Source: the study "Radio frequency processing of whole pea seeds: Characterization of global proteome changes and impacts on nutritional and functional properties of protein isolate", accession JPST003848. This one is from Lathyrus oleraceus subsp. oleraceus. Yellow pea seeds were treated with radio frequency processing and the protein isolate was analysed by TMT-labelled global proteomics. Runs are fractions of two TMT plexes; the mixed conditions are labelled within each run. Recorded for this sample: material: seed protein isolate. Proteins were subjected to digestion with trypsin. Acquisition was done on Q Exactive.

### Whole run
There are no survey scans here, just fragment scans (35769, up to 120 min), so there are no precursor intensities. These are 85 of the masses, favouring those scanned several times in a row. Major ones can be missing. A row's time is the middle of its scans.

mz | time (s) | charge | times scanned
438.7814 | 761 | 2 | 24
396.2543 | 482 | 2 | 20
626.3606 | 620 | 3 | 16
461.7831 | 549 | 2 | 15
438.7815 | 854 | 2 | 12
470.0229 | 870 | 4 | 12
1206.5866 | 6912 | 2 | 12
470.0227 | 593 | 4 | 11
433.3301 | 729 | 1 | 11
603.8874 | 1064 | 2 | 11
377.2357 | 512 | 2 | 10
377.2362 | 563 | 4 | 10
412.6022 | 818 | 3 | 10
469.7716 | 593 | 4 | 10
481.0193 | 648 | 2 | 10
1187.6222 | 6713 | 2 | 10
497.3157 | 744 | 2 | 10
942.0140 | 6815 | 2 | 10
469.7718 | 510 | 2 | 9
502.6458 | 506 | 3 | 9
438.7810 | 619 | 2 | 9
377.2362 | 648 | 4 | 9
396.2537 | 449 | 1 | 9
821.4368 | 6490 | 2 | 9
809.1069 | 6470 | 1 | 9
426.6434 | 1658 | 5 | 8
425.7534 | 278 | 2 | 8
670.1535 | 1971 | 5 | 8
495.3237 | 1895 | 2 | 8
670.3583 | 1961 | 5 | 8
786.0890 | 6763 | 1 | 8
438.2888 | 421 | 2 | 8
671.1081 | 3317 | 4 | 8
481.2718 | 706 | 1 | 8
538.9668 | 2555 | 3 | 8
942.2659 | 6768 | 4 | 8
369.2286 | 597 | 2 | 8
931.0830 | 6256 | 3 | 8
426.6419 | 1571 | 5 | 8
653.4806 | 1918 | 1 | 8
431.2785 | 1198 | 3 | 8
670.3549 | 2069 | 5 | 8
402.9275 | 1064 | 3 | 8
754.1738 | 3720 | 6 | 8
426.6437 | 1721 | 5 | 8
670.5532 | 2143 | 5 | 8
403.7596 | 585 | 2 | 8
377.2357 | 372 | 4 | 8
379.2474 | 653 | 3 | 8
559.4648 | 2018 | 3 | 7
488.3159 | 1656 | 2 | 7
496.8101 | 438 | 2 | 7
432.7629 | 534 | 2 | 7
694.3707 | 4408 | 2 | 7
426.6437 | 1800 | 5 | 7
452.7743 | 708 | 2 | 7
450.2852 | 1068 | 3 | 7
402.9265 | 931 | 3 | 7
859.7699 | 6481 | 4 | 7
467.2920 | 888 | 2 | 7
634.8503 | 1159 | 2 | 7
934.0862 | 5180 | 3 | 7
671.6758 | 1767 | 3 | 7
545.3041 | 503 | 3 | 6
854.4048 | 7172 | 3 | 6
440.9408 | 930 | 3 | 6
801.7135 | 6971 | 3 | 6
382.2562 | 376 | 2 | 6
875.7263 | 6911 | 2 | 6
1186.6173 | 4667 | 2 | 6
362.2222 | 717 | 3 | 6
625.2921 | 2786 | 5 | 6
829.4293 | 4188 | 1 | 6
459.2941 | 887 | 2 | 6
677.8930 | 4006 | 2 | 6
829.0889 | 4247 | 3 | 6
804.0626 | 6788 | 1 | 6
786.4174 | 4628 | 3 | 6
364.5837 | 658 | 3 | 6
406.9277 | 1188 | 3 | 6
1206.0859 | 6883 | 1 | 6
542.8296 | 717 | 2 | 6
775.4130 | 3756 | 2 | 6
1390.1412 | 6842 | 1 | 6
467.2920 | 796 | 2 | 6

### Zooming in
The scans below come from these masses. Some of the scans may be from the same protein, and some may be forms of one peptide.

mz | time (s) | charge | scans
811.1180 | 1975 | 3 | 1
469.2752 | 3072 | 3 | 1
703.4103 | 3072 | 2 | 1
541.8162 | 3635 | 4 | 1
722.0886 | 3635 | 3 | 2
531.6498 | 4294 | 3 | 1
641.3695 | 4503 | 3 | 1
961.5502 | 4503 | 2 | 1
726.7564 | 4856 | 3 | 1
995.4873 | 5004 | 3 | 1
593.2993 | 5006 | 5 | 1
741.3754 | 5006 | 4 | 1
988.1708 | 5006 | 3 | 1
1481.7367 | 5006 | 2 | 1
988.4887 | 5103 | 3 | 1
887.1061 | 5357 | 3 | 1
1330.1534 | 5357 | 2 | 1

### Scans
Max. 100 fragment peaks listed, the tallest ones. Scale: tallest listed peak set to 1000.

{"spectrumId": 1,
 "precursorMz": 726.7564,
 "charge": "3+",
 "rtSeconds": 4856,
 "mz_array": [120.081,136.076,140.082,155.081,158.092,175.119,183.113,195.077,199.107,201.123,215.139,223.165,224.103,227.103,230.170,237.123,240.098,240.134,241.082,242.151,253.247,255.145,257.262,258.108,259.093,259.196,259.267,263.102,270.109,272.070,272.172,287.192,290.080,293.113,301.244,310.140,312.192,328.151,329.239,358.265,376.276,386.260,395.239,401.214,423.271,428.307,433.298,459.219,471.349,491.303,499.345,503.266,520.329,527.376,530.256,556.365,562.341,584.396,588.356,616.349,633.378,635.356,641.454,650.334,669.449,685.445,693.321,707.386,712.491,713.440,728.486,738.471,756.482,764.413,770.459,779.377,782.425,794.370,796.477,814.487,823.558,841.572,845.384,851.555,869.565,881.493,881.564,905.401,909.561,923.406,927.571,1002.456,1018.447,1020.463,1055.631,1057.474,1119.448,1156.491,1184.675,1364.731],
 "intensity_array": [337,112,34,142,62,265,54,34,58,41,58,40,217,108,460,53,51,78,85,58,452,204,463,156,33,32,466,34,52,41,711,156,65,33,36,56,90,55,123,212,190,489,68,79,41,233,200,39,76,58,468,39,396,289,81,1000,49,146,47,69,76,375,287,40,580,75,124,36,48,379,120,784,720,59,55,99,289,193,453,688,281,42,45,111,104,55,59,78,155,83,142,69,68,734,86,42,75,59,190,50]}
Candidate sequences: {"[TMT6plex]-VVVGETLQEIVFN[Deamidated]SGK[TMT6plex]": "99%"}
Assignments:
F immonium: 120.081
cleaved tag: 230.170
a1: 301.244
b1: 329.239
y1-H2O: 358.265
y1: 376.276
b2: 428.307
y2: 433.298
y3: 520.329
b3: 527.376
b4: 584.396
y4: 635.356
a5: 685.445
b5: 713.440
y5-H2O: 764.413
y5: 782.425
b6-H2O: 796.477
b6: 814.487
y6: 881.493
b7-H2O: 909.561
b7: 927.571
b8: 1055.631
b9: 1184.675

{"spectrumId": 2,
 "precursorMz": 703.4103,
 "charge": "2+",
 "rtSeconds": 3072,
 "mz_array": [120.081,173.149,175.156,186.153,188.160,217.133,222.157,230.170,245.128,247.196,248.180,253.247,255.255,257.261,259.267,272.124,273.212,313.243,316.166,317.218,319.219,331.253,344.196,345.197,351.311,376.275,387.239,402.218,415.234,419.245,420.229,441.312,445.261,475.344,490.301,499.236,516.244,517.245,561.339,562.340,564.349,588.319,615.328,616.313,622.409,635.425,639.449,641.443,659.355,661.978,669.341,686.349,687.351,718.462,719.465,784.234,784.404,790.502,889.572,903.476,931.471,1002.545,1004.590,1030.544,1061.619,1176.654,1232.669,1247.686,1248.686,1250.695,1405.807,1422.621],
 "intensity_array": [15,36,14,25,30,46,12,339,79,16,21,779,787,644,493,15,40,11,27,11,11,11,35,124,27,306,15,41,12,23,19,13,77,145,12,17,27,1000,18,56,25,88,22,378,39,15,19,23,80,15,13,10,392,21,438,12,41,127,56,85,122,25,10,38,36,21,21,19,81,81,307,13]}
Candidate sequences: {"[TMT6plex]-DGDVAPFVK[TMT6plex]": "99%"}
Assignments:
F immonium: 120.081
internal-PF-CO: 217.133
cleaved tag: 230.170
internal-PF: 245.128
internal-GDV: 272.124
internal-APF: 316.166
internal-PFV: 344.196
b1: 345.197
y1: 376.275
y5-NH3(2+): 387.239
b2: 402.218
internal-VAPF: 415.234
y2: 475.344
b3-H2O: 499.236
b3: 517.245
a4: 588.319
b4: 616.313
y3: 622.409
a5: 659.355
b5-H2O: 669.341
b5: 687.351
y4: 719.465
b6: 784.404
y5: 790.502
y6: 889.572
a7: 903.476
b7: 931.471
a8: 1002.545
y7: 1004.590
b8: 1030.544
y8: 1061.619
precursor: 1405.807

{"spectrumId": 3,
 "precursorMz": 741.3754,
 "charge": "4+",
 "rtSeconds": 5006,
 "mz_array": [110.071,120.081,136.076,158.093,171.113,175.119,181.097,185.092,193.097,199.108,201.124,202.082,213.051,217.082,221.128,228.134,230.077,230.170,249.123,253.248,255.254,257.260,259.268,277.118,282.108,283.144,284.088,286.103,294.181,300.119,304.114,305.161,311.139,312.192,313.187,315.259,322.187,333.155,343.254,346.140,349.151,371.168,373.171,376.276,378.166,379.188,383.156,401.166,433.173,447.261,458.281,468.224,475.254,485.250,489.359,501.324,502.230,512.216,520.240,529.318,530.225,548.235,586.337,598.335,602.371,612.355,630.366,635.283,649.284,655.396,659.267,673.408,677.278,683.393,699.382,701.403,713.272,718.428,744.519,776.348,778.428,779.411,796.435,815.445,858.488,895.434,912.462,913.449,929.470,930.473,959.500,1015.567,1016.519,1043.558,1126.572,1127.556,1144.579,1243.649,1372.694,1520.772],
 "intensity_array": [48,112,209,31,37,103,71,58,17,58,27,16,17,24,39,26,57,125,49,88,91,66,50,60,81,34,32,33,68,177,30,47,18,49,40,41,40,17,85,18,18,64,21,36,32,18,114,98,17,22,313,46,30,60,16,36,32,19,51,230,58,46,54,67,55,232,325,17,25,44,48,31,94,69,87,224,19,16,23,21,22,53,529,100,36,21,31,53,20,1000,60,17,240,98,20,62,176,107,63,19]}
Candidate sequences: {"[TMT6plex]-LDATANDIPSDTFEVQGYPTLYFR": "99%"}
Assignments:
F immonium: 120.081
Y immonium: 136.076
y1-NH3: 158.093
internal-PT-CO: 171.113
y1: 175.119
internal-PT-H2O: 181.097
internal-PS: 185.092
internal-PT: 199.108
internal-ND-CO: 202.082
internal-DT: 217.082
internal-TF-CO: 221.128
internal-VQ: 228.134
internal-ND: 230.077
cleaved tag: 230.170
internal-TF: 249.123
internal-FE: 277.118
internal-PSD-H2O: 282.108
internal-YF-CO: 283.144
internal-SDT-H2O: 286.103
internal-PTL-H2O: 294.181
internal-PSD: 300.119
internal-SDT: 304.114
y2-NH3: 305.161
internal-YF: 311.139
internal-PTL: 312.192
a1: 315.259
y2: 322.187
b1: 343.254
internal-QGY: 349.151
internal-TFE: 378.166
internal-PSDT: 401.166
b2: 458.281
y3-NH3: 468.224
internal-YPTL: 475.254
y3: 485.250
a3: 501.324
b3: 529.318
internal-PSDTF: 548.235
y4: 598.335
a4: 602.371
b4-H2O: 612.355
b4: 630.366
a5: 673.408
internal-PSDTFE: 677.278
b5-H2O: 683.393
y5: 699.382
b5: 701.403
y6-H2O: 778.428
y6-NH3: 779.411
y6: 796.435
b6: 815.445
b7-H2O: 912.462
b7-NH3: 913.449
b7: 930.473
y7: 959.500
a8: 1015.567
y8: 1016.519
b8: 1043.558
y9-H2O: 1126.572
y9-NH3: 1127.556
y9: 1144.579
y10: 1243.649
y11: 1372.694

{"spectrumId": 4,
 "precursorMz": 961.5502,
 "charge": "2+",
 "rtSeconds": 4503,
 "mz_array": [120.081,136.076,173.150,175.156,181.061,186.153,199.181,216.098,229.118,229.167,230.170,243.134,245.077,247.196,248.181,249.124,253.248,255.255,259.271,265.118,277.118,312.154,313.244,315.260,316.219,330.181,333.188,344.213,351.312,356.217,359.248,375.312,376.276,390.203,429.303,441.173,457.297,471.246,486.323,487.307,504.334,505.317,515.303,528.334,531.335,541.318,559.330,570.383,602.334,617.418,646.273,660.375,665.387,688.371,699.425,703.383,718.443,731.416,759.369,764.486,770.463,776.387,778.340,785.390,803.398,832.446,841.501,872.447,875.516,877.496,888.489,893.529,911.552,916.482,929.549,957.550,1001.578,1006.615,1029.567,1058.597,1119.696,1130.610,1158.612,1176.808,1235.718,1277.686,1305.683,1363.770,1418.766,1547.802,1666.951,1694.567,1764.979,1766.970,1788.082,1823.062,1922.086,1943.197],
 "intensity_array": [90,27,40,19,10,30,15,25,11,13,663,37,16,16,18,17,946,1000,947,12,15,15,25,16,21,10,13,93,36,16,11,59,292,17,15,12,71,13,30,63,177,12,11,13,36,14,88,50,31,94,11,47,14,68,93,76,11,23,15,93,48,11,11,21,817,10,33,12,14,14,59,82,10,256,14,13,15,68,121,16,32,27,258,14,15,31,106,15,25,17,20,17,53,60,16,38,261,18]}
Candidate sequences: {"[TMT6plex]-TK[Succinyl]EDIIEFIQK[TMT6plex]": "90%"}
Assignments:
F immonium: 120.081
cleaved tag: 230.170
internal-IIE: 356.217
y1-NH3: 359.248
y1: 376.276
internal-IEF: 390.203
internal-EDII: 471.246
y2-H2O: 486.323
y2-NH3: 487.307
y2: 504.334
a2: 531.335
b2-H2O: 541.318
b2: 559.330
y3: 617.418
a3: 660.375
b3: 688.371
y4: 764.486
b4-H2O: 785.390
b4: 803.398
y5-H2O: 875.516
a5: 888.489
y5: 893.529
b5: 916.482
a6: 1001.578
y6: 1006.615
b6: 1029.567
y7: 1119.696
a7: 1130.610
b7: 1158.612
a8: 1277.686
b8: 1305.683
y9: 1363.770
b9: 1418.766
precursor: 1922.086

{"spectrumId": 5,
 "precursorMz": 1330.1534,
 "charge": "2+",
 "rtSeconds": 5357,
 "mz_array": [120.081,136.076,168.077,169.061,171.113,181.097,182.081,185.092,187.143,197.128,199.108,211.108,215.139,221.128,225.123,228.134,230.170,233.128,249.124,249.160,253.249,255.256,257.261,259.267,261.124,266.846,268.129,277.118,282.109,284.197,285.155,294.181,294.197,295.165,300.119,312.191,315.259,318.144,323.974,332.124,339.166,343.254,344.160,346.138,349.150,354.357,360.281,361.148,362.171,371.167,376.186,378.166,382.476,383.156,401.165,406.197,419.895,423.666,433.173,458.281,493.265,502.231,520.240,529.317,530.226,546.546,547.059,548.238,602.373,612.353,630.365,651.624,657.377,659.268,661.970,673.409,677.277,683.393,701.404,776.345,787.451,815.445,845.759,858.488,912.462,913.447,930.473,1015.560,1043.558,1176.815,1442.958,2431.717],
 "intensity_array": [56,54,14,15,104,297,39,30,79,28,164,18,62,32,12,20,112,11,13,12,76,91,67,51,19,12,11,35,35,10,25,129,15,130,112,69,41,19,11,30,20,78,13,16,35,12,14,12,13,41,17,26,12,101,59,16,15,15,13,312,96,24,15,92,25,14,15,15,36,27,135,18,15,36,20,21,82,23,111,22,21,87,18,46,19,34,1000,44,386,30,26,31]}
Compared with scan 3, this peptide measures about 303.18 Da lighter. Recurring here: scan 3's b1, b2, b3, b4, b5, b6, b7 and b8. Shifted by that mass: that scan's y6 to 493.265 (y4 here).
Candidate sequences: {"[TMT6plex]-LDATANDIPSDTFEVQGYPTLY": "99%"}
Assignments:
F immonium: 120.081
Y immonium: 136.076
internal-PT-CO: 171.113
internal-PT-H2O: 181.097
y1: 182.081
internal-PS: 185.092
internal-TL-CO: 187.143
internal-TL-H2O: 197.128
internal-PT: 199.108
internal-TL: 215.139
internal-TF-CO: 221.128
internal-VQ: 228.134
cleaved tag: 230.170
internal-YP-CO: 233.128
internal-TF: 249.124
internal-YP: 261.124
internal-FE: 277.118
internal-PSD-H2O: 282.109
internal-VQG: 285.155
internal-PTL-H2O: 294.181
y2: 295.165
internal-PSD: 300.119
internal-PTL: 312.191
a1: 315.259
internal-GYP: 318.144
b1: 343.254
internal-YPT-H2O: 344.160
internal-QGY: 349.150
internal-YPT: 362.171
internal-FEV: 376.186
internal-TFE: 378.166
internal-PSDT: 401.165
b2: 458.281
y4: 493.265
b3: 529.317
internal-PSDTF: 548.238
a4: 602.373
b4-H2O: 612.353
b4: 630.365
a5: 673.409
internal-PSDTFE: 677.277
b5-H2O: 683.393
b5: 701.404
a6: 787.451
b6: 815.445
b7-H2O: 912.462
b7-NH3: 913.447
b7: 930.473
a8: 1015.560
b8: 1043.558

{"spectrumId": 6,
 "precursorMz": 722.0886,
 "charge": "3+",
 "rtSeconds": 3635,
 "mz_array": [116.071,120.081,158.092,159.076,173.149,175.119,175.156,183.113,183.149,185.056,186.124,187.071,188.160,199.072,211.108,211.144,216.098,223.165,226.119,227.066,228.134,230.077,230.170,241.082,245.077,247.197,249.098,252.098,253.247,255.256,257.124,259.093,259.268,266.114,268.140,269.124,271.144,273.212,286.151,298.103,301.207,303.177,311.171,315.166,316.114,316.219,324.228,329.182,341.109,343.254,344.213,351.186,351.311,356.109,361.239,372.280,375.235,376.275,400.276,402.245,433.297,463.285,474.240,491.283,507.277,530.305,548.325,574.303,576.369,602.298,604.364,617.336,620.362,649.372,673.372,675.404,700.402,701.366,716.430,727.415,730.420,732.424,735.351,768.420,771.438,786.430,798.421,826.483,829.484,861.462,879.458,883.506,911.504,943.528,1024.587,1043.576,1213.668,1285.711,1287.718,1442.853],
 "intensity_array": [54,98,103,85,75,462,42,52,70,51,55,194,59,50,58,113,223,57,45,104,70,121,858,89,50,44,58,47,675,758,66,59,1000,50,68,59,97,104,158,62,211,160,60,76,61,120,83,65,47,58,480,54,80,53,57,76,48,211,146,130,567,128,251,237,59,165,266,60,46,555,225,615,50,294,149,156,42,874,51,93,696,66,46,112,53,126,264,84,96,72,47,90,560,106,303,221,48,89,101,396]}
Candidate sequences: {"[TMT6plex]-EDQVPLIIIQHTDGK[TMT6plex]": "99%"}
Assignments:
cleaved tag: 230.170
internal-PLI: 324.228
y1: 376.275
y2: 433.297
b2: 474.240
y3: 548.325
a3: 574.303
b3: 602.298
y4: 649.372
a4: 673.372
y10-NH3(2+): 675.404
b4: 701.366
y5-H2O: 768.420
y5: 786.430
b5: 798.421
a6: 883.506
b6: 911.504
b7: 1024.587

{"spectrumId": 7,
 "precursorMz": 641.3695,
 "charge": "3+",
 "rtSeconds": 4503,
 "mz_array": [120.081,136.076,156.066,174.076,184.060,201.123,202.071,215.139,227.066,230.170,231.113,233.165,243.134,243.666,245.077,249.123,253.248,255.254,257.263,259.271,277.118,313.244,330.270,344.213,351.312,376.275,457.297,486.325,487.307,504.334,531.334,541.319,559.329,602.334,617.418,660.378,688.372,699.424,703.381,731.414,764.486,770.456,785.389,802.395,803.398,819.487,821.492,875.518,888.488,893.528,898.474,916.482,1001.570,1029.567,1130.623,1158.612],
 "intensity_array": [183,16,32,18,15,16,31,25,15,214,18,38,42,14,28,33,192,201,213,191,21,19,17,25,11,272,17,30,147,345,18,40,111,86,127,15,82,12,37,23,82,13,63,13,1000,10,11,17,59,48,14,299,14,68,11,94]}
Same neutral mass as scan 4, in a different charge state and at about the same time. Shared peaks include scan 4's b5, b6, b7, y1, y2, y3, y4 and y5.
Candidate sequences: {"[TMT6plex]-TK[Succinyl]EDIIEFIQK[TMT6plex]": "90%"}
Assignments:
F immonium: 120.081
internal-IE-CO: 215.139
internal-ED-H2O: 227.066
cleaved tag: 230.170
internal-IE: 243.134
internal-ED: 245.077
internal-EF-CO: 249.123
internal-EF: 277.118
y1: 376.275
y2-H2O: 486.325
y2-NH3: 487.307
y2: 504.334
a2: 531.334
b2-H2O: 541.319
b2: 559.329
y3: 617.418
a3: 660.378
b3: 688.372
y4: 764.486
b4-H2O: 785.389
b4: 803.398
y5-H2O: 875.518
a5: 888.488
y5: 893.528
b5-H2O: 898.474
b5: 916.482
a6: 1001.570
b6: 1029.567
b7: 1158.612

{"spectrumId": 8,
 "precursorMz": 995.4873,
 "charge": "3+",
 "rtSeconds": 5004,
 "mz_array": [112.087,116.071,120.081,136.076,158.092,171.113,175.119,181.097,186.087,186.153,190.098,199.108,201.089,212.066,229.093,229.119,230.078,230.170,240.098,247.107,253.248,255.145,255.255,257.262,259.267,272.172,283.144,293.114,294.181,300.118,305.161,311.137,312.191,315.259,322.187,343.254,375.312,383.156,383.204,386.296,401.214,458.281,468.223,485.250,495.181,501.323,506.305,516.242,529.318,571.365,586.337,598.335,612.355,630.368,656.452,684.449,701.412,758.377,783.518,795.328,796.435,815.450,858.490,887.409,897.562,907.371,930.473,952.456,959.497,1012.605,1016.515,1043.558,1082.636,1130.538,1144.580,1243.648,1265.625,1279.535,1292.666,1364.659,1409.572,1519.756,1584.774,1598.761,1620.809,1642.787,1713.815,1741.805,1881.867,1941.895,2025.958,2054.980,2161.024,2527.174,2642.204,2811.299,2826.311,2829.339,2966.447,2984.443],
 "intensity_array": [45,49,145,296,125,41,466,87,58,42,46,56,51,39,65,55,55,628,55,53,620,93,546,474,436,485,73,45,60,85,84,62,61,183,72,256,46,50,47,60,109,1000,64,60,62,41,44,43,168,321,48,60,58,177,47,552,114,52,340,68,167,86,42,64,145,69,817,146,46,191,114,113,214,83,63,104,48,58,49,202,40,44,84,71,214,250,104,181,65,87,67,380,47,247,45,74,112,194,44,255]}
Against scan 3, the neutral mass is about 21.97 Da heavier. The peaks in common include that scan's y2, y3, y4, y6, y7, y8, y9 and y10.
Candidate sequences: {"[TMT6plex]-LDATANDIPSDTFEVQGYPTLYFR and a sodium ion in place of a proton (+21.982 Da), position not fixed by the fragments": "90%"}
Assignments:
R-NH3 immonium: 112.087
F immonium: 120.081
Y immonium: 136.076
y1-NH3: 158.092
internal-PT-CO: 171.113
y1: 175.119
internal-PT-H2O: 181.097
internal-AN: 186.087
internal-PT: 199.108
internal-DI: 229.119
internal-ND: 230.078
cleaved tag: 230.170
internal-YF-CO: 283.144
internal-PTL-H2O: 294.181
y2-NH3: 305.161
internal-YF: 311.137
internal-PTL: 312.191
a1: 315.259
y2: 322.187
b1: 343.254
b2: 458.281
y3-NH3: 468.223
y3: 485.250
a3: 501.323
b3: 529.318
y4: 598.335
b4-H2O: 612.355
b4: 630.368
y6: 796.435
b6: 815.450
b7: 930.473
y7: 959.497
y8: 1016.515
b8: 1043.558
y9: 1144.580
y10: 1243.648
b11: 1364.659
y12: 1519.756
y13: 1620.809
a14: 1713.815
b14: 1741.805
y16: 1941.895
b17: 2025.958
y17: 2054.980
y22: 2527.174
y23: 2642.204
precursor: 2984.443

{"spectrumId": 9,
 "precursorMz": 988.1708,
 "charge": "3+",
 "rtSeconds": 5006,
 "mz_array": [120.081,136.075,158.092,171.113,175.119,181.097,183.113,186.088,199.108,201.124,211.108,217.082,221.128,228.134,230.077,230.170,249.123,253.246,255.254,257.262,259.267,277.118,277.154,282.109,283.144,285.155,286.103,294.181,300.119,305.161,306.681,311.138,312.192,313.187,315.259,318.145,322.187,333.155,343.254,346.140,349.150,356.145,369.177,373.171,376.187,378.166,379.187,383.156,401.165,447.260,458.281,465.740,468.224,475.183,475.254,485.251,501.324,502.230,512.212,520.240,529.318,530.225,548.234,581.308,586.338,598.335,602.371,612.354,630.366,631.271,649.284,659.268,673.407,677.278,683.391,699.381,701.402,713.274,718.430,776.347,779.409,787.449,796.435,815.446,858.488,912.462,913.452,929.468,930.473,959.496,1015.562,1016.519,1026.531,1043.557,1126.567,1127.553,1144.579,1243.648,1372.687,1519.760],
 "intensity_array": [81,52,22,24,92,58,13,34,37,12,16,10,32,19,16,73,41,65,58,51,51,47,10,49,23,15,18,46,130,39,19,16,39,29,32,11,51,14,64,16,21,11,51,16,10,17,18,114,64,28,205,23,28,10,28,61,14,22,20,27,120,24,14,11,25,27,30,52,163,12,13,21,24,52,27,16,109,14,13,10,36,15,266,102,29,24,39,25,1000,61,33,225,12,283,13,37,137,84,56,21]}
Same neutral mass as scan 3, in a different charge state and at about the same time. Shared peaks include that scan's y4, y5, y6, y7, y8, y9, y10 and y11.
Candidate sequences: {"[TMT6plex]-LDATANDIPSDTFEVQGYPTLYFR": "90%"}
Assignments:
F immonium: 120.081
Y immonium: 136.075
y1-NH3: 158.092
internal-PT-CO: 171.113
y1: 175.119
internal-PT-H2O: 181.097
internal-AN: 186.088
internal-PT: 199.108
internal-DT: 217.082
internal-TF-CO: 221.128
internal-VQ: 228.134
internal-ND: 230.077
cleaved tag: 230.170
internal-TF: 249.123
internal-FE: 277.118
internal-LY: 277.154
internal-PSD-H2O: 282.109
internal-YF-CO: 283.144
internal-VQG: 285.155
internal-PTL-H2O: 294.181
internal-PSD: 300.119
y2-NH3: 305.161
internal-YF: 311.138
internal-PTL: 312.192
a1: 315.259
internal-GYP: 318.145
y2: 322.187
b1: 343.254
internal-QGY: 349.150
internal-FEV: 376.187
internal-TFE: 378.166
internal-PSDT: 401.165
b2: 458.281
y3-NH3: 468.224
internal-YPTL: 475.254
y3: 485.251
a3: 501.324
b3: 529.318
internal-PSDTF: 548.234
y4-NH3: 581.308
y4: 598.335
a4: 602.371
b4-H2O: 612.354
b4: 630.366
a5: 673.407
internal-PSDTFE: 677.278
b5-H2O: 683.391
y5: 699.381
b5: 701.402
y6-NH3: 779.409
a6: 787.449
y6: 796.435
b6: 815.446
b7-H2O: 912.462
b7-NH3: 913.452
b7: 930.473
y7: 959.496
a8: 1015.562
y8: 1016.519
b8-NH3: 1026.531
b8: 1043.557
y9-H2O: 1126.567
y9-NH3: 1127.553
y9: 1144.579
y10: 1243.648
y11: 1372.687
y12: 1519.760

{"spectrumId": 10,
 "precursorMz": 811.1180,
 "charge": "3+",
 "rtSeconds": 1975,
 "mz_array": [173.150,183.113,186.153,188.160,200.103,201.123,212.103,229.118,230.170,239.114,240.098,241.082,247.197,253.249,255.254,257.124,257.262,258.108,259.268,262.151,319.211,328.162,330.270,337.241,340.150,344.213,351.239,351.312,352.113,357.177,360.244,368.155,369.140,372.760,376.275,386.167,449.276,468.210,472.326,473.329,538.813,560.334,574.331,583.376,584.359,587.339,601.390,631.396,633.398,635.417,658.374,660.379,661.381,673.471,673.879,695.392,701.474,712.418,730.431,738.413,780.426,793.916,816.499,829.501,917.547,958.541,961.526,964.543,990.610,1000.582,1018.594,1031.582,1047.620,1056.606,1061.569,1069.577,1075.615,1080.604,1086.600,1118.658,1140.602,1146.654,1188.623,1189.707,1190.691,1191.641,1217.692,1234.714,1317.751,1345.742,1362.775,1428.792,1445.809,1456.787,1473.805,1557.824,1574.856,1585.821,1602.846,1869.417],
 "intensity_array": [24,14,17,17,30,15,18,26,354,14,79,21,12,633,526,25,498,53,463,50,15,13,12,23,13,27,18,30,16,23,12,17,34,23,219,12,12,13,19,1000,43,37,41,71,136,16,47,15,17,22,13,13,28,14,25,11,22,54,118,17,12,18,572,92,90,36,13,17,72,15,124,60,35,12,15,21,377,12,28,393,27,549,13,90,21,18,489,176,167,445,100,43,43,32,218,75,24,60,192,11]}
Candidate sequences: {"[TMT6plex]-NK[TMT6plex]DTTGAAQQEVEQPK[TMT6plex]": "99%"}
Assignments:
internal-AQ: 200.103
internal-EV-CO: 201.123
internal-EV: 229.118
cleaved tag: 230.170
internal-QE-H2O: 240.098
internal-QQ: 257.124
internal-QE: 258.108
internal-AQQ: 328.162
b1: 344.213
b2(2+): 351.239
internal-QEV: 357.177
internal-QQE-H2O: 368.155
y1: 376.275
internal-QQE: 386.167
y2: 473.329
y3-H2O: 583.376
y3-NH3: 584.359
y3: 601.390
a2: 673.471
b2: 701.474
y4-H2O: 712.418
y4: 730.431
b3: 816.499
y5: 829.501
b4: 917.547
y6: 958.541
b5-H2O: 1000.582
b5: 1018.594
a6: 1047.620
y7-NH3: 1069.577
b6: 1075.615
y7: 1086.600
a7: 1118.658
b7: 1146.654
b8: 1217.692
a9: 1317.751
b9: 1345.742
a10: 1445.809
b10-NH3: 1456.787
b10: 1473.805
a11: 1574.856
b11-NH3: 1585.821
b11: 1602.846

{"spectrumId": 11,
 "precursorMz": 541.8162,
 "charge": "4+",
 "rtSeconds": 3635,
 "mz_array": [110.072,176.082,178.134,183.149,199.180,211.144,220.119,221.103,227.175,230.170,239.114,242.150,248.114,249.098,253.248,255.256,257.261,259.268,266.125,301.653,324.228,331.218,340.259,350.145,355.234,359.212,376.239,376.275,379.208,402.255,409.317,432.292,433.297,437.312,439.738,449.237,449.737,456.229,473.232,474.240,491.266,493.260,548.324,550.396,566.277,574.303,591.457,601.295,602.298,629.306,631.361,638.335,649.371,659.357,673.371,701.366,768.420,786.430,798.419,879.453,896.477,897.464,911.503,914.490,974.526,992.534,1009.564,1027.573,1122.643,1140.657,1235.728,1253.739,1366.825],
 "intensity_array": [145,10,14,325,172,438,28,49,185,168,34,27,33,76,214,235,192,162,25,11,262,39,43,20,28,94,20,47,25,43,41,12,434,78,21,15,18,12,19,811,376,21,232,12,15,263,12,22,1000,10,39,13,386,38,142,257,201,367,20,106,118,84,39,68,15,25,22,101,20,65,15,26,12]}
The same neutral mass as scan 6, at another charge and at about the same time. The peaks in common include that scan's b4, b5, b6, y1, y2, y3, y4 and y5.
Candidate sequences: {"[TMT6plex]-EDQVPLIIIQHTDGK[TMT6plex]": "99%"}
Assignments:
H immonium: 110.072
internal-PL-CO: 183.149
internal-LI-CO: 199.180
internal-PL: 211.144
internal-HT-H2O: 221.103
internal-LI: 227.175
cleaved tag: 230.170
internal-HT: 239.114
internal-IQ: 242.150
internal-QH: 266.125
internal-PLI: 324.228
a1: 331.218
internal-LII: 340.259
internal-IIQ: 355.234
b1: 359.212
y1: 376.275
internal-IQH: 379.208
y2: 433.297
internal-PLII: 437.312
y6-NH3(2+): 449.237
b2-H2O: 456.229
b2: 474.240
y3: 548.324
internal-PLIII: 550.396
a3: 574.303
b3: 602.298
y4-H2O: 631.361
y4: 649.371
a4: 673.371
b4: 701.366
y5-H2O: 768.420
y5: 786.430
b5: 798.419
y6-H2O: 896.477
y6-NH3: 897.464
b6: 911.503
y6: 914.490
y7-H2O: 1009.564
y7: 1027.573
y8-H2O: 1122.643
y8: 1140.657
y9-H2O: 1235.728
y9: 1253.739
y10: 1366.825

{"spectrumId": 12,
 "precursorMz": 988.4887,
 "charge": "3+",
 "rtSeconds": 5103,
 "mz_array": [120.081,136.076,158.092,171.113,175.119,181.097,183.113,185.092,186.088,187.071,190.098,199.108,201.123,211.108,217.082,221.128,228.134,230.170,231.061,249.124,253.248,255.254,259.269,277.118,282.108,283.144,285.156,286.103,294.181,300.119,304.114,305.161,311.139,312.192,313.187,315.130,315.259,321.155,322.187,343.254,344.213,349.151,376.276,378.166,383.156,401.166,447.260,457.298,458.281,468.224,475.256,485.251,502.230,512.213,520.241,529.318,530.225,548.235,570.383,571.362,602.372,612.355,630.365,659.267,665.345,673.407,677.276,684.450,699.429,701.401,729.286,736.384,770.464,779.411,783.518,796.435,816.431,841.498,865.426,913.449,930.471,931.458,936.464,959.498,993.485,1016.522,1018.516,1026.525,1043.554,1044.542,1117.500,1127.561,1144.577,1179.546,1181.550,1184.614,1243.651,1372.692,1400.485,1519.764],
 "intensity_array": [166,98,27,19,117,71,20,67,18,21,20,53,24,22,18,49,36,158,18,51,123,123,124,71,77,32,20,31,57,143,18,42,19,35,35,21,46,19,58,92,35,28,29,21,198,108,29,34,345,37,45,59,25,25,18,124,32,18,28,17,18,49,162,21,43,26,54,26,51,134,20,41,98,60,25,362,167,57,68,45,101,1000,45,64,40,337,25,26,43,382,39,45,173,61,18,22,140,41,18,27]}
Relative to scan 9, the neutral mass is about 0.95 Da heavier. The peaks in common include that scan's y3, y6, y7, y8, y9, y10, y11 and y12.
Candidate sequences: {"[TMT6plex]-LDATAN[Deamidated]DIPSDTFEVQGYPTLYFR": "99%"}
Assignments:
F immonium: 120.081
Y immonium: 136.076
y1-NH3: 158.092
internal-PT-CO: 171.113
y1: 175.119
internal-PT-H2O: 181.097
internal-PS: 185.092
internal-QG: 186.088
internal-DA: 187.071
internal-PT: 199.108
internal-DT: 217.082
internal-TF-CO: 221.128
internal-VQ: 228.134
cleaved tag: 230.170
internal-N[Deamidated]D: 231.061
internal-TF: 249.124
internal-FE: 277.118
internal-PSD-H2O: 282.108
internal-YF-CO: 283.144
internal-VQG: 285.156
internal-SDT-H2O: 286.103
internal-PTL-H2O: 294.181
internal-PSD: 300.119
internal-SDT: 304.114
y2-NH3: 305.161
internal-YF: 311.139
internal-PTL: 312.192
a1: 315.259
y2: 322.187
b1: 343.254
internal-QGY: 349.151
internal-TFE: 378.166
internal-PSDT: 401.166
b2: 458.281
y3-NH3: 468.224
internal-YPTL: 475.256
y3: 485.251
b3: 529.318
internal-PSDTF: 548.235
a4: 602.372
b4-H2O: 612.355
b4: 630.365
a5: 673.407
internal-PSDTFE: 677.276
b5: 701.401
y6-NH3: 779.411
y6: 796.435
b6: 816.431
b7-H2O: 913.449
b7: 931.458
y7: 959.498
y8: 1016.522
b8-H2O: 1026.525
b8: 1044.542
y9-NH3: 1127.561
y9: 1144.577
y10: 1243.651
y11: 1372.692
y12: 1519.764

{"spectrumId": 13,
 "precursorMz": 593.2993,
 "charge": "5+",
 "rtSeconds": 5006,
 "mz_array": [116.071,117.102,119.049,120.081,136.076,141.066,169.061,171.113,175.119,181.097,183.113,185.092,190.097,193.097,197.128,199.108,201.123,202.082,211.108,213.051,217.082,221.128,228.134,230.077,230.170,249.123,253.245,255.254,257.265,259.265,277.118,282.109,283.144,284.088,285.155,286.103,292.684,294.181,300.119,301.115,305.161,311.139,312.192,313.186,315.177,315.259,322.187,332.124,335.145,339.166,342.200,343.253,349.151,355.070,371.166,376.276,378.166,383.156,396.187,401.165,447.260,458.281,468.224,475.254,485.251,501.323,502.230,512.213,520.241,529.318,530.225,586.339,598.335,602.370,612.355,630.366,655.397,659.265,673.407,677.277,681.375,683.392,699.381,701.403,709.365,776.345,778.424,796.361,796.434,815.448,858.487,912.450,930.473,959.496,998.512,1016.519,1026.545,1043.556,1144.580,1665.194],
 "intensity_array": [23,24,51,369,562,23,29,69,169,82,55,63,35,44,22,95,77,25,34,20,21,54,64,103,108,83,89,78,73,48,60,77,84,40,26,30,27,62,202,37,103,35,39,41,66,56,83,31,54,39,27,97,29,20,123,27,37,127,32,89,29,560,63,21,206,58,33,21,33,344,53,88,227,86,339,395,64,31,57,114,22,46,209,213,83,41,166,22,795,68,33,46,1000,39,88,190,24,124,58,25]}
Same neutral mass as scan 3, at another charge and at about the same time. Shared peaks include that scan's y2, y3, y4, y5, y6, y7, y8 and y9.
Candidate sequences: {"[TMT6plex]-LDATANDIPSDTFEVQGYPTLYFR": "99%"}
Assignments:
F immonium: 120.081
Y immonium: 136.076
internal-PT-CO: 171.113
y1: 175.119
internal-PT-H2O: 181.097
internal-PS: 185.092
internal-PT: 199.108
internal-ND-CO: 202.082
internal-DT: 217.082
internal-TF-CO: 221.128
internal-VQ: 228.134
internal-ND: 230.077
cleaved tag: 230.170
internal-TF: 249.123
internal-FE: 277.118
internal-PSD-H2O: 282.109
internal-YF-CO: 283.144
internal-VQG: 285.155
internal-PTL-H2O: 294.181
internal-PSD: 300.119
internal-AND: 301.115
y2-NH3: 305.161
internal-YF: 311.139
internal-PTL: 312.192
a1: 315.259
y2: 322.187
b1: 343.253
internal-QGY: 349.151
internal-TFE: 378.166
internal-PSDT: 401.165
b2: 458.281
y3-NH3: 468.224
internal-YPTL: 475.254
y3: 485.251
a3: 501.323
b3: 529.318
y4: 598.335
a4: 602.370
b4-H2O: 612.355
b4: 630.366
a5: 673.407
internal-PSDTFE: 677.277
y5-H2O: 681.375
b5-H2O: 683.392
y5: 699.381
b5: 701.403
y6-H2O: 778.424
y6: 796.434
b6: 815.448
b7: 930.473
y7: 959.496
y8-H2O: 998.512
y8: 1016.519
b8: 1043.556
y9: 1144.580

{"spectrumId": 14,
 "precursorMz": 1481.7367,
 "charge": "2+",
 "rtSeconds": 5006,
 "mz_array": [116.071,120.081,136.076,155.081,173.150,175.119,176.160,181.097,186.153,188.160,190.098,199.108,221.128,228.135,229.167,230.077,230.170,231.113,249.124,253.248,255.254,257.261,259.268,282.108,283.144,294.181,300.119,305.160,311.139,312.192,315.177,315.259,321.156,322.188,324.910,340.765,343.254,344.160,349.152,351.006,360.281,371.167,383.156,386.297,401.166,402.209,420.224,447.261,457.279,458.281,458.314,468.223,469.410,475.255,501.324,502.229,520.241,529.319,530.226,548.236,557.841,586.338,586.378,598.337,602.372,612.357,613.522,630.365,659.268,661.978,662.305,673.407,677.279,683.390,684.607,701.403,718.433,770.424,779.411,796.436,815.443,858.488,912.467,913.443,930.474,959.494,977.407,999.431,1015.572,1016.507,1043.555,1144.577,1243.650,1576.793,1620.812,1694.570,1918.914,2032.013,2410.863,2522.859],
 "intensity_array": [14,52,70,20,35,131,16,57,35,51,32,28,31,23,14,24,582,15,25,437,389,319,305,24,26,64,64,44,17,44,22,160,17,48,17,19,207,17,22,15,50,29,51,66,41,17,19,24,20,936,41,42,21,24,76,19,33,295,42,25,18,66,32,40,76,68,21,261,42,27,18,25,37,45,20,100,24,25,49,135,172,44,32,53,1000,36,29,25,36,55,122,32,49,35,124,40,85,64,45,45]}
Same neutral mass as scan 13, in a different charge state and at about the same time. Recurring here: that scan's b7, b8, y1, y2, y4, y6, y7 and y9.
Candidate sequences: {"[TMT6plex]-LDATANDIPSDTFEVQGYPTLYFR": "99%"}
Assignments:
F immonium: 120.081
Y immonium: 136.076
y1: 175.119
internal-PT-H2O: 181.097
internal-PT: 199.108
internal-TF-CO: 221.128
internal-VQ: 228.135
internal-ND: 230.077
cleaved tag: 230.170
internal-TF-H2O: 231.113
internal-TF: 249.124
internal-PSD-H2O: 282.108
internal-YF-CO: 283.144
internal-PTL-H2O: 294.181
internal-PSD: 300.119
y2-NH3: 305.160
internal-YF: 311.139
internal-PTL: 312.192
a1: 315.259
y2: 322.188
b1: 343.254
internal-QGY: 349.152
internal-PSDT: 401.166
b2: 458.281
y3-NH3: 468.223
internal-YPTL: 475.255
a3: 501.324
b3: 529.319
internal-PSDTF: 548.236
y4: 598.337
a4: 602.372
b4-H2O: 612.357
b4: 630.365
a5: 673.407
internal-PSDTFE: 677.279
b5-H2O: 683.390
b5: 701.403
y6-NH3: 779.411
y6: 796.436
b6: 815.443
b7-H2O: 912.467
b7-NH3: 913.443
b7: 930.474
y7: 959.494
b8: 1043.555
y9: 1144.577
y10: 1243.650
y13: 1620.812

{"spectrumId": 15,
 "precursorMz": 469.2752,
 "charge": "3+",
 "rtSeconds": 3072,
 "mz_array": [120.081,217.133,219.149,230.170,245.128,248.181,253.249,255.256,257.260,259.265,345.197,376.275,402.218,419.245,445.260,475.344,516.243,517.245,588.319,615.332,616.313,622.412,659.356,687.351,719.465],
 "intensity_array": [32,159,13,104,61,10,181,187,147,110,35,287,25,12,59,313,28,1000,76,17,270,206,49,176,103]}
The same neutral mass as scan 2, at another charge and at about the same time. The peaks in common include that scan's b2, b3, b4, b5, y1, y2, y3 and y4.
Candidate sequences: {"[TMT6plex]-DGDVAPFVK[TMT6plex]": "99%"}
Assignments:
F immonium: 120.081
internal-PF-CO: 217.133
cleaved tag: 230.170
internal-PF: 245.128
b1: 345.197
y1: 376.275
b2: 402.218
y2: 475.344
b3: 517.245
a4: 588.319
b4: 616.313
y3: 622.412
a5: 659.356
b5: 687.351
y4: 719.465

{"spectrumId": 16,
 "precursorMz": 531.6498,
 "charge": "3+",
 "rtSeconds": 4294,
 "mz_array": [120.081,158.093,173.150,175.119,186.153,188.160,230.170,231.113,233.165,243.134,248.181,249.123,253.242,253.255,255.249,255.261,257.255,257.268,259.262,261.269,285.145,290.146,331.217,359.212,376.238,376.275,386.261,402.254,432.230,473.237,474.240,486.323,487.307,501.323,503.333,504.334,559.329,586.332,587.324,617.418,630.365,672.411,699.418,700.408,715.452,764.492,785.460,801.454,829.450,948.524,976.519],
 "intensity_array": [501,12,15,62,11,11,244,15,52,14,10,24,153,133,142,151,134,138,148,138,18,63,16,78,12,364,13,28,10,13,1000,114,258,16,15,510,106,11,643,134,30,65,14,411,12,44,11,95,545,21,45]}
Against scan 4, this peptide measures about 329.16 Da lighter. The peaks in common include that scan's y1, y2, y3 and y4. Moved by the same mass: that scan's b3 to 359.212 (b1 here), b4 to 474.240 (b2 here), b5 to 587.324 (b3 here), b6 to 700.408 (b4 here), b7 to 829.450 (b5 here).
Candidate sequences: {"[TMT6plex]-EDIIEFIQK[TMT6plex]": "99%"}
Assignments:
F immonium: 120.081
cleaved tag: 230.170
internal-IE: 243.134
a1: 331.217
b1: 359.212
y1: 376.275
b2: 474.240
y2-H2O: 486.323
y2-NH3: 487.307
y2: 504.334
a3: 559.329
b3: 587.324
y3: 617.418
a4: 672.411
b4: 700.408
y4: 764.492
a5: 801.454
b5: 829.450
a6: 948.524
b6: 976.519

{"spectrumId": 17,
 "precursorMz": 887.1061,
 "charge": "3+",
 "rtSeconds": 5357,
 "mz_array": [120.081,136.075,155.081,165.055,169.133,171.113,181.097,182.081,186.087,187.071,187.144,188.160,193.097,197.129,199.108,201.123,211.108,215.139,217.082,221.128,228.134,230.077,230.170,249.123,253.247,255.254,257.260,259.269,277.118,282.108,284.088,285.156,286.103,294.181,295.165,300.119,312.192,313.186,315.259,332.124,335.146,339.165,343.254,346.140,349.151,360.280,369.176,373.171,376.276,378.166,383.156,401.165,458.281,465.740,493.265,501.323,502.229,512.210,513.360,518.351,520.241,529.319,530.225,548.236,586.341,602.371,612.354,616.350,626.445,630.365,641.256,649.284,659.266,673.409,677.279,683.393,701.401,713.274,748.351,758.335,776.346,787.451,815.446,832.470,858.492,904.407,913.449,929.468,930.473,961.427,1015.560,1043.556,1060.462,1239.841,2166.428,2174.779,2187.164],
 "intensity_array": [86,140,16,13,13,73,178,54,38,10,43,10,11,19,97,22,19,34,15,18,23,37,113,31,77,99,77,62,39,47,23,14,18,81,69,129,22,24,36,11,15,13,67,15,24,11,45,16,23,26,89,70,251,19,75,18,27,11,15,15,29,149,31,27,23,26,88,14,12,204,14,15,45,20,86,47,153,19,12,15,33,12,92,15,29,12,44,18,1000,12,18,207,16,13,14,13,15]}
The same neutral mass as scan 5, at another charge and at about the same time. Shared peaks include scan 5's b4, b5, b6, b7, b8, y1, y2 and y4.
Candidate sequences: {"[TMT6plex]-LDATANDIPSDTFEVQGYPTLY": "99%"}
Assignments:
F immonium: 120.081
Y immonium: 136.075
internal-PT-CO: 171.113
internal-PT-H2O: 181.097
y1: 182.081
internal-AN: 186.087
internal-DA: 187.071
internal-TL-CO: 187.144
internal-TL-H2O: 197.129
internal-PT: 199.108
internal-TL: 215.139
internal-DT: 217.082
internal-TF-CO: 221.128
internal-VQ: 228.134
internal-ND: 230.077
cleaved tag: 230.170
internal-TF: 249.123
internal-FE: 277.118
internal-PSD-H2O: 282.108
internal-VQG: 285.156
internal-PTL-H2O: 294.181
y2: 295.165
internal-PSD: 300.119
internal-PTL: 312.192
a1: 315.259
b1: 343.254
internal-QGY: 349.151
internal-TFE: 378.166
internal-PSDT: 401.165
b2: 458.281
y4: 493.265
a3: 501.323
b3: 529.319
internal-PSDTF: 548.236
a4: 602.371
b4-H2O: 612.354
b4: 630.365
a5: 673.409
internal-PSDTFE: 677.279
b5-H2O: 683.393
b5: 701.401
a6: 787.451
b6: 815.446
b7-NH3: 913.449
b7: 930.473
a8: 1015.560
b8: 1043.556

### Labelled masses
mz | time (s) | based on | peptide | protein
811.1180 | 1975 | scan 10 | [TMT6plex]-NK[TMT6plex]DTTGAAQQEVEQPK[TMT6plex] | Protein disulfide-isomerase (A0A9D4WP68)
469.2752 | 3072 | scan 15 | [TMT6plex]-DGDVAPFVK[TMT6plex] | Protein disulfide-isomerase (A0A9D4WP68)
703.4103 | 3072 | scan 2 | [TMT6plex]-DGDVAPFVK[TMT6plex] | Protein disulfide-isomerase (A0A9D4WP68)
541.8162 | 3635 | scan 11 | [TMT6plex]-EDQVPLIIIQHTDGK[TMT6plex] | Protein disulfide-isomerase (A0A9D4WP68)
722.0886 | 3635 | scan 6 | [TMT6plex]-EDQVPLIIIQHTDGK[TMT6plex] | Protein disulfide-isomerase (A0A9D4WP68)
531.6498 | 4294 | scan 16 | [TMT6plex]-EDIIEFIQK[TMT6plex] | Protein disulfide-isomerase (A0A9D4WP68)
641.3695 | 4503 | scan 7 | [TMT6plex]-TK[Succinyl]EDIIEFIQK[TMT6plex] | Protein disulfide-isomerase (A0A9D4WP68)
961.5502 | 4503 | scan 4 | [TMT6plex]-TK[Succinyl]EDIIEFIQK[TMT6plex] | Protein disulfide-isomerase (A0A9D4WP68)
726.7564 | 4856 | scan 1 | [TMT6plex]-VVVGETLQEIVFN[Deamidated]SGK[TMT6plex] | Protein disulfide-isomerase (A0A9D4WP68)
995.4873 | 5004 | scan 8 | [TMT6plex]-LDATANDIPSDTFEVQGYPTLYFR and a sodium ion in place of a proton (+21.982 Da), position not fixed by the fragments | Protein disulfide-isomerase (A0A9D4WP68)
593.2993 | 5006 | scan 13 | [TMT6plex]-LDATANDIPSDTFEVQGYPTLYFR | Protein disulfide-isomerase (A0A9D4WP68)
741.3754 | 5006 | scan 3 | [TMT6plex]-LDATANDIPSDTFEVQGYPTLYFR | Protein disulfide-isomerase (A0A9D4WP68)
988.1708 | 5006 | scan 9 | [TMT6plex]-LDATANDIPSDTFEVQGYPTLYFR | Protein disulfide-isomerase (A0A9D4WP68)
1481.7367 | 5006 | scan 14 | [TMT6plex]-LDATANDIPSDTFEVQGYPTLYFR | Protein disulfide-isomerase (A0A9D4WP68)
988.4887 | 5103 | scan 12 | [TMT6plex]-LDATAN[Deamidated]DIPSDTFEVQGYPTLYFR | Protein disulfide-isomerase (A0A9D4WP68)
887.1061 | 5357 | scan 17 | [TMT6plex]-LDATANDIPSDTFEVQGYPTLY | Protein disulfide-isomerase (A0A9D4WP68)
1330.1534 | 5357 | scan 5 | [TMT6plex]-LDATANDIPSDTFEVQGYPTLY | Protein disulfide-isomerase (A0A9D4WP68)

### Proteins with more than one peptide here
- Scans 1, 2, 3, 4, 5, 6, 7, 8, 9, 10, 11, 12, 13, 14, 15, 16 and 17: 8 peptides of Protein disulfide-isomerase (KIW84_052612, A0A9D4WP68). These scans cover residues 322-336, 357-365, 379-394, 433-456 and 470-496 of its 510 residues.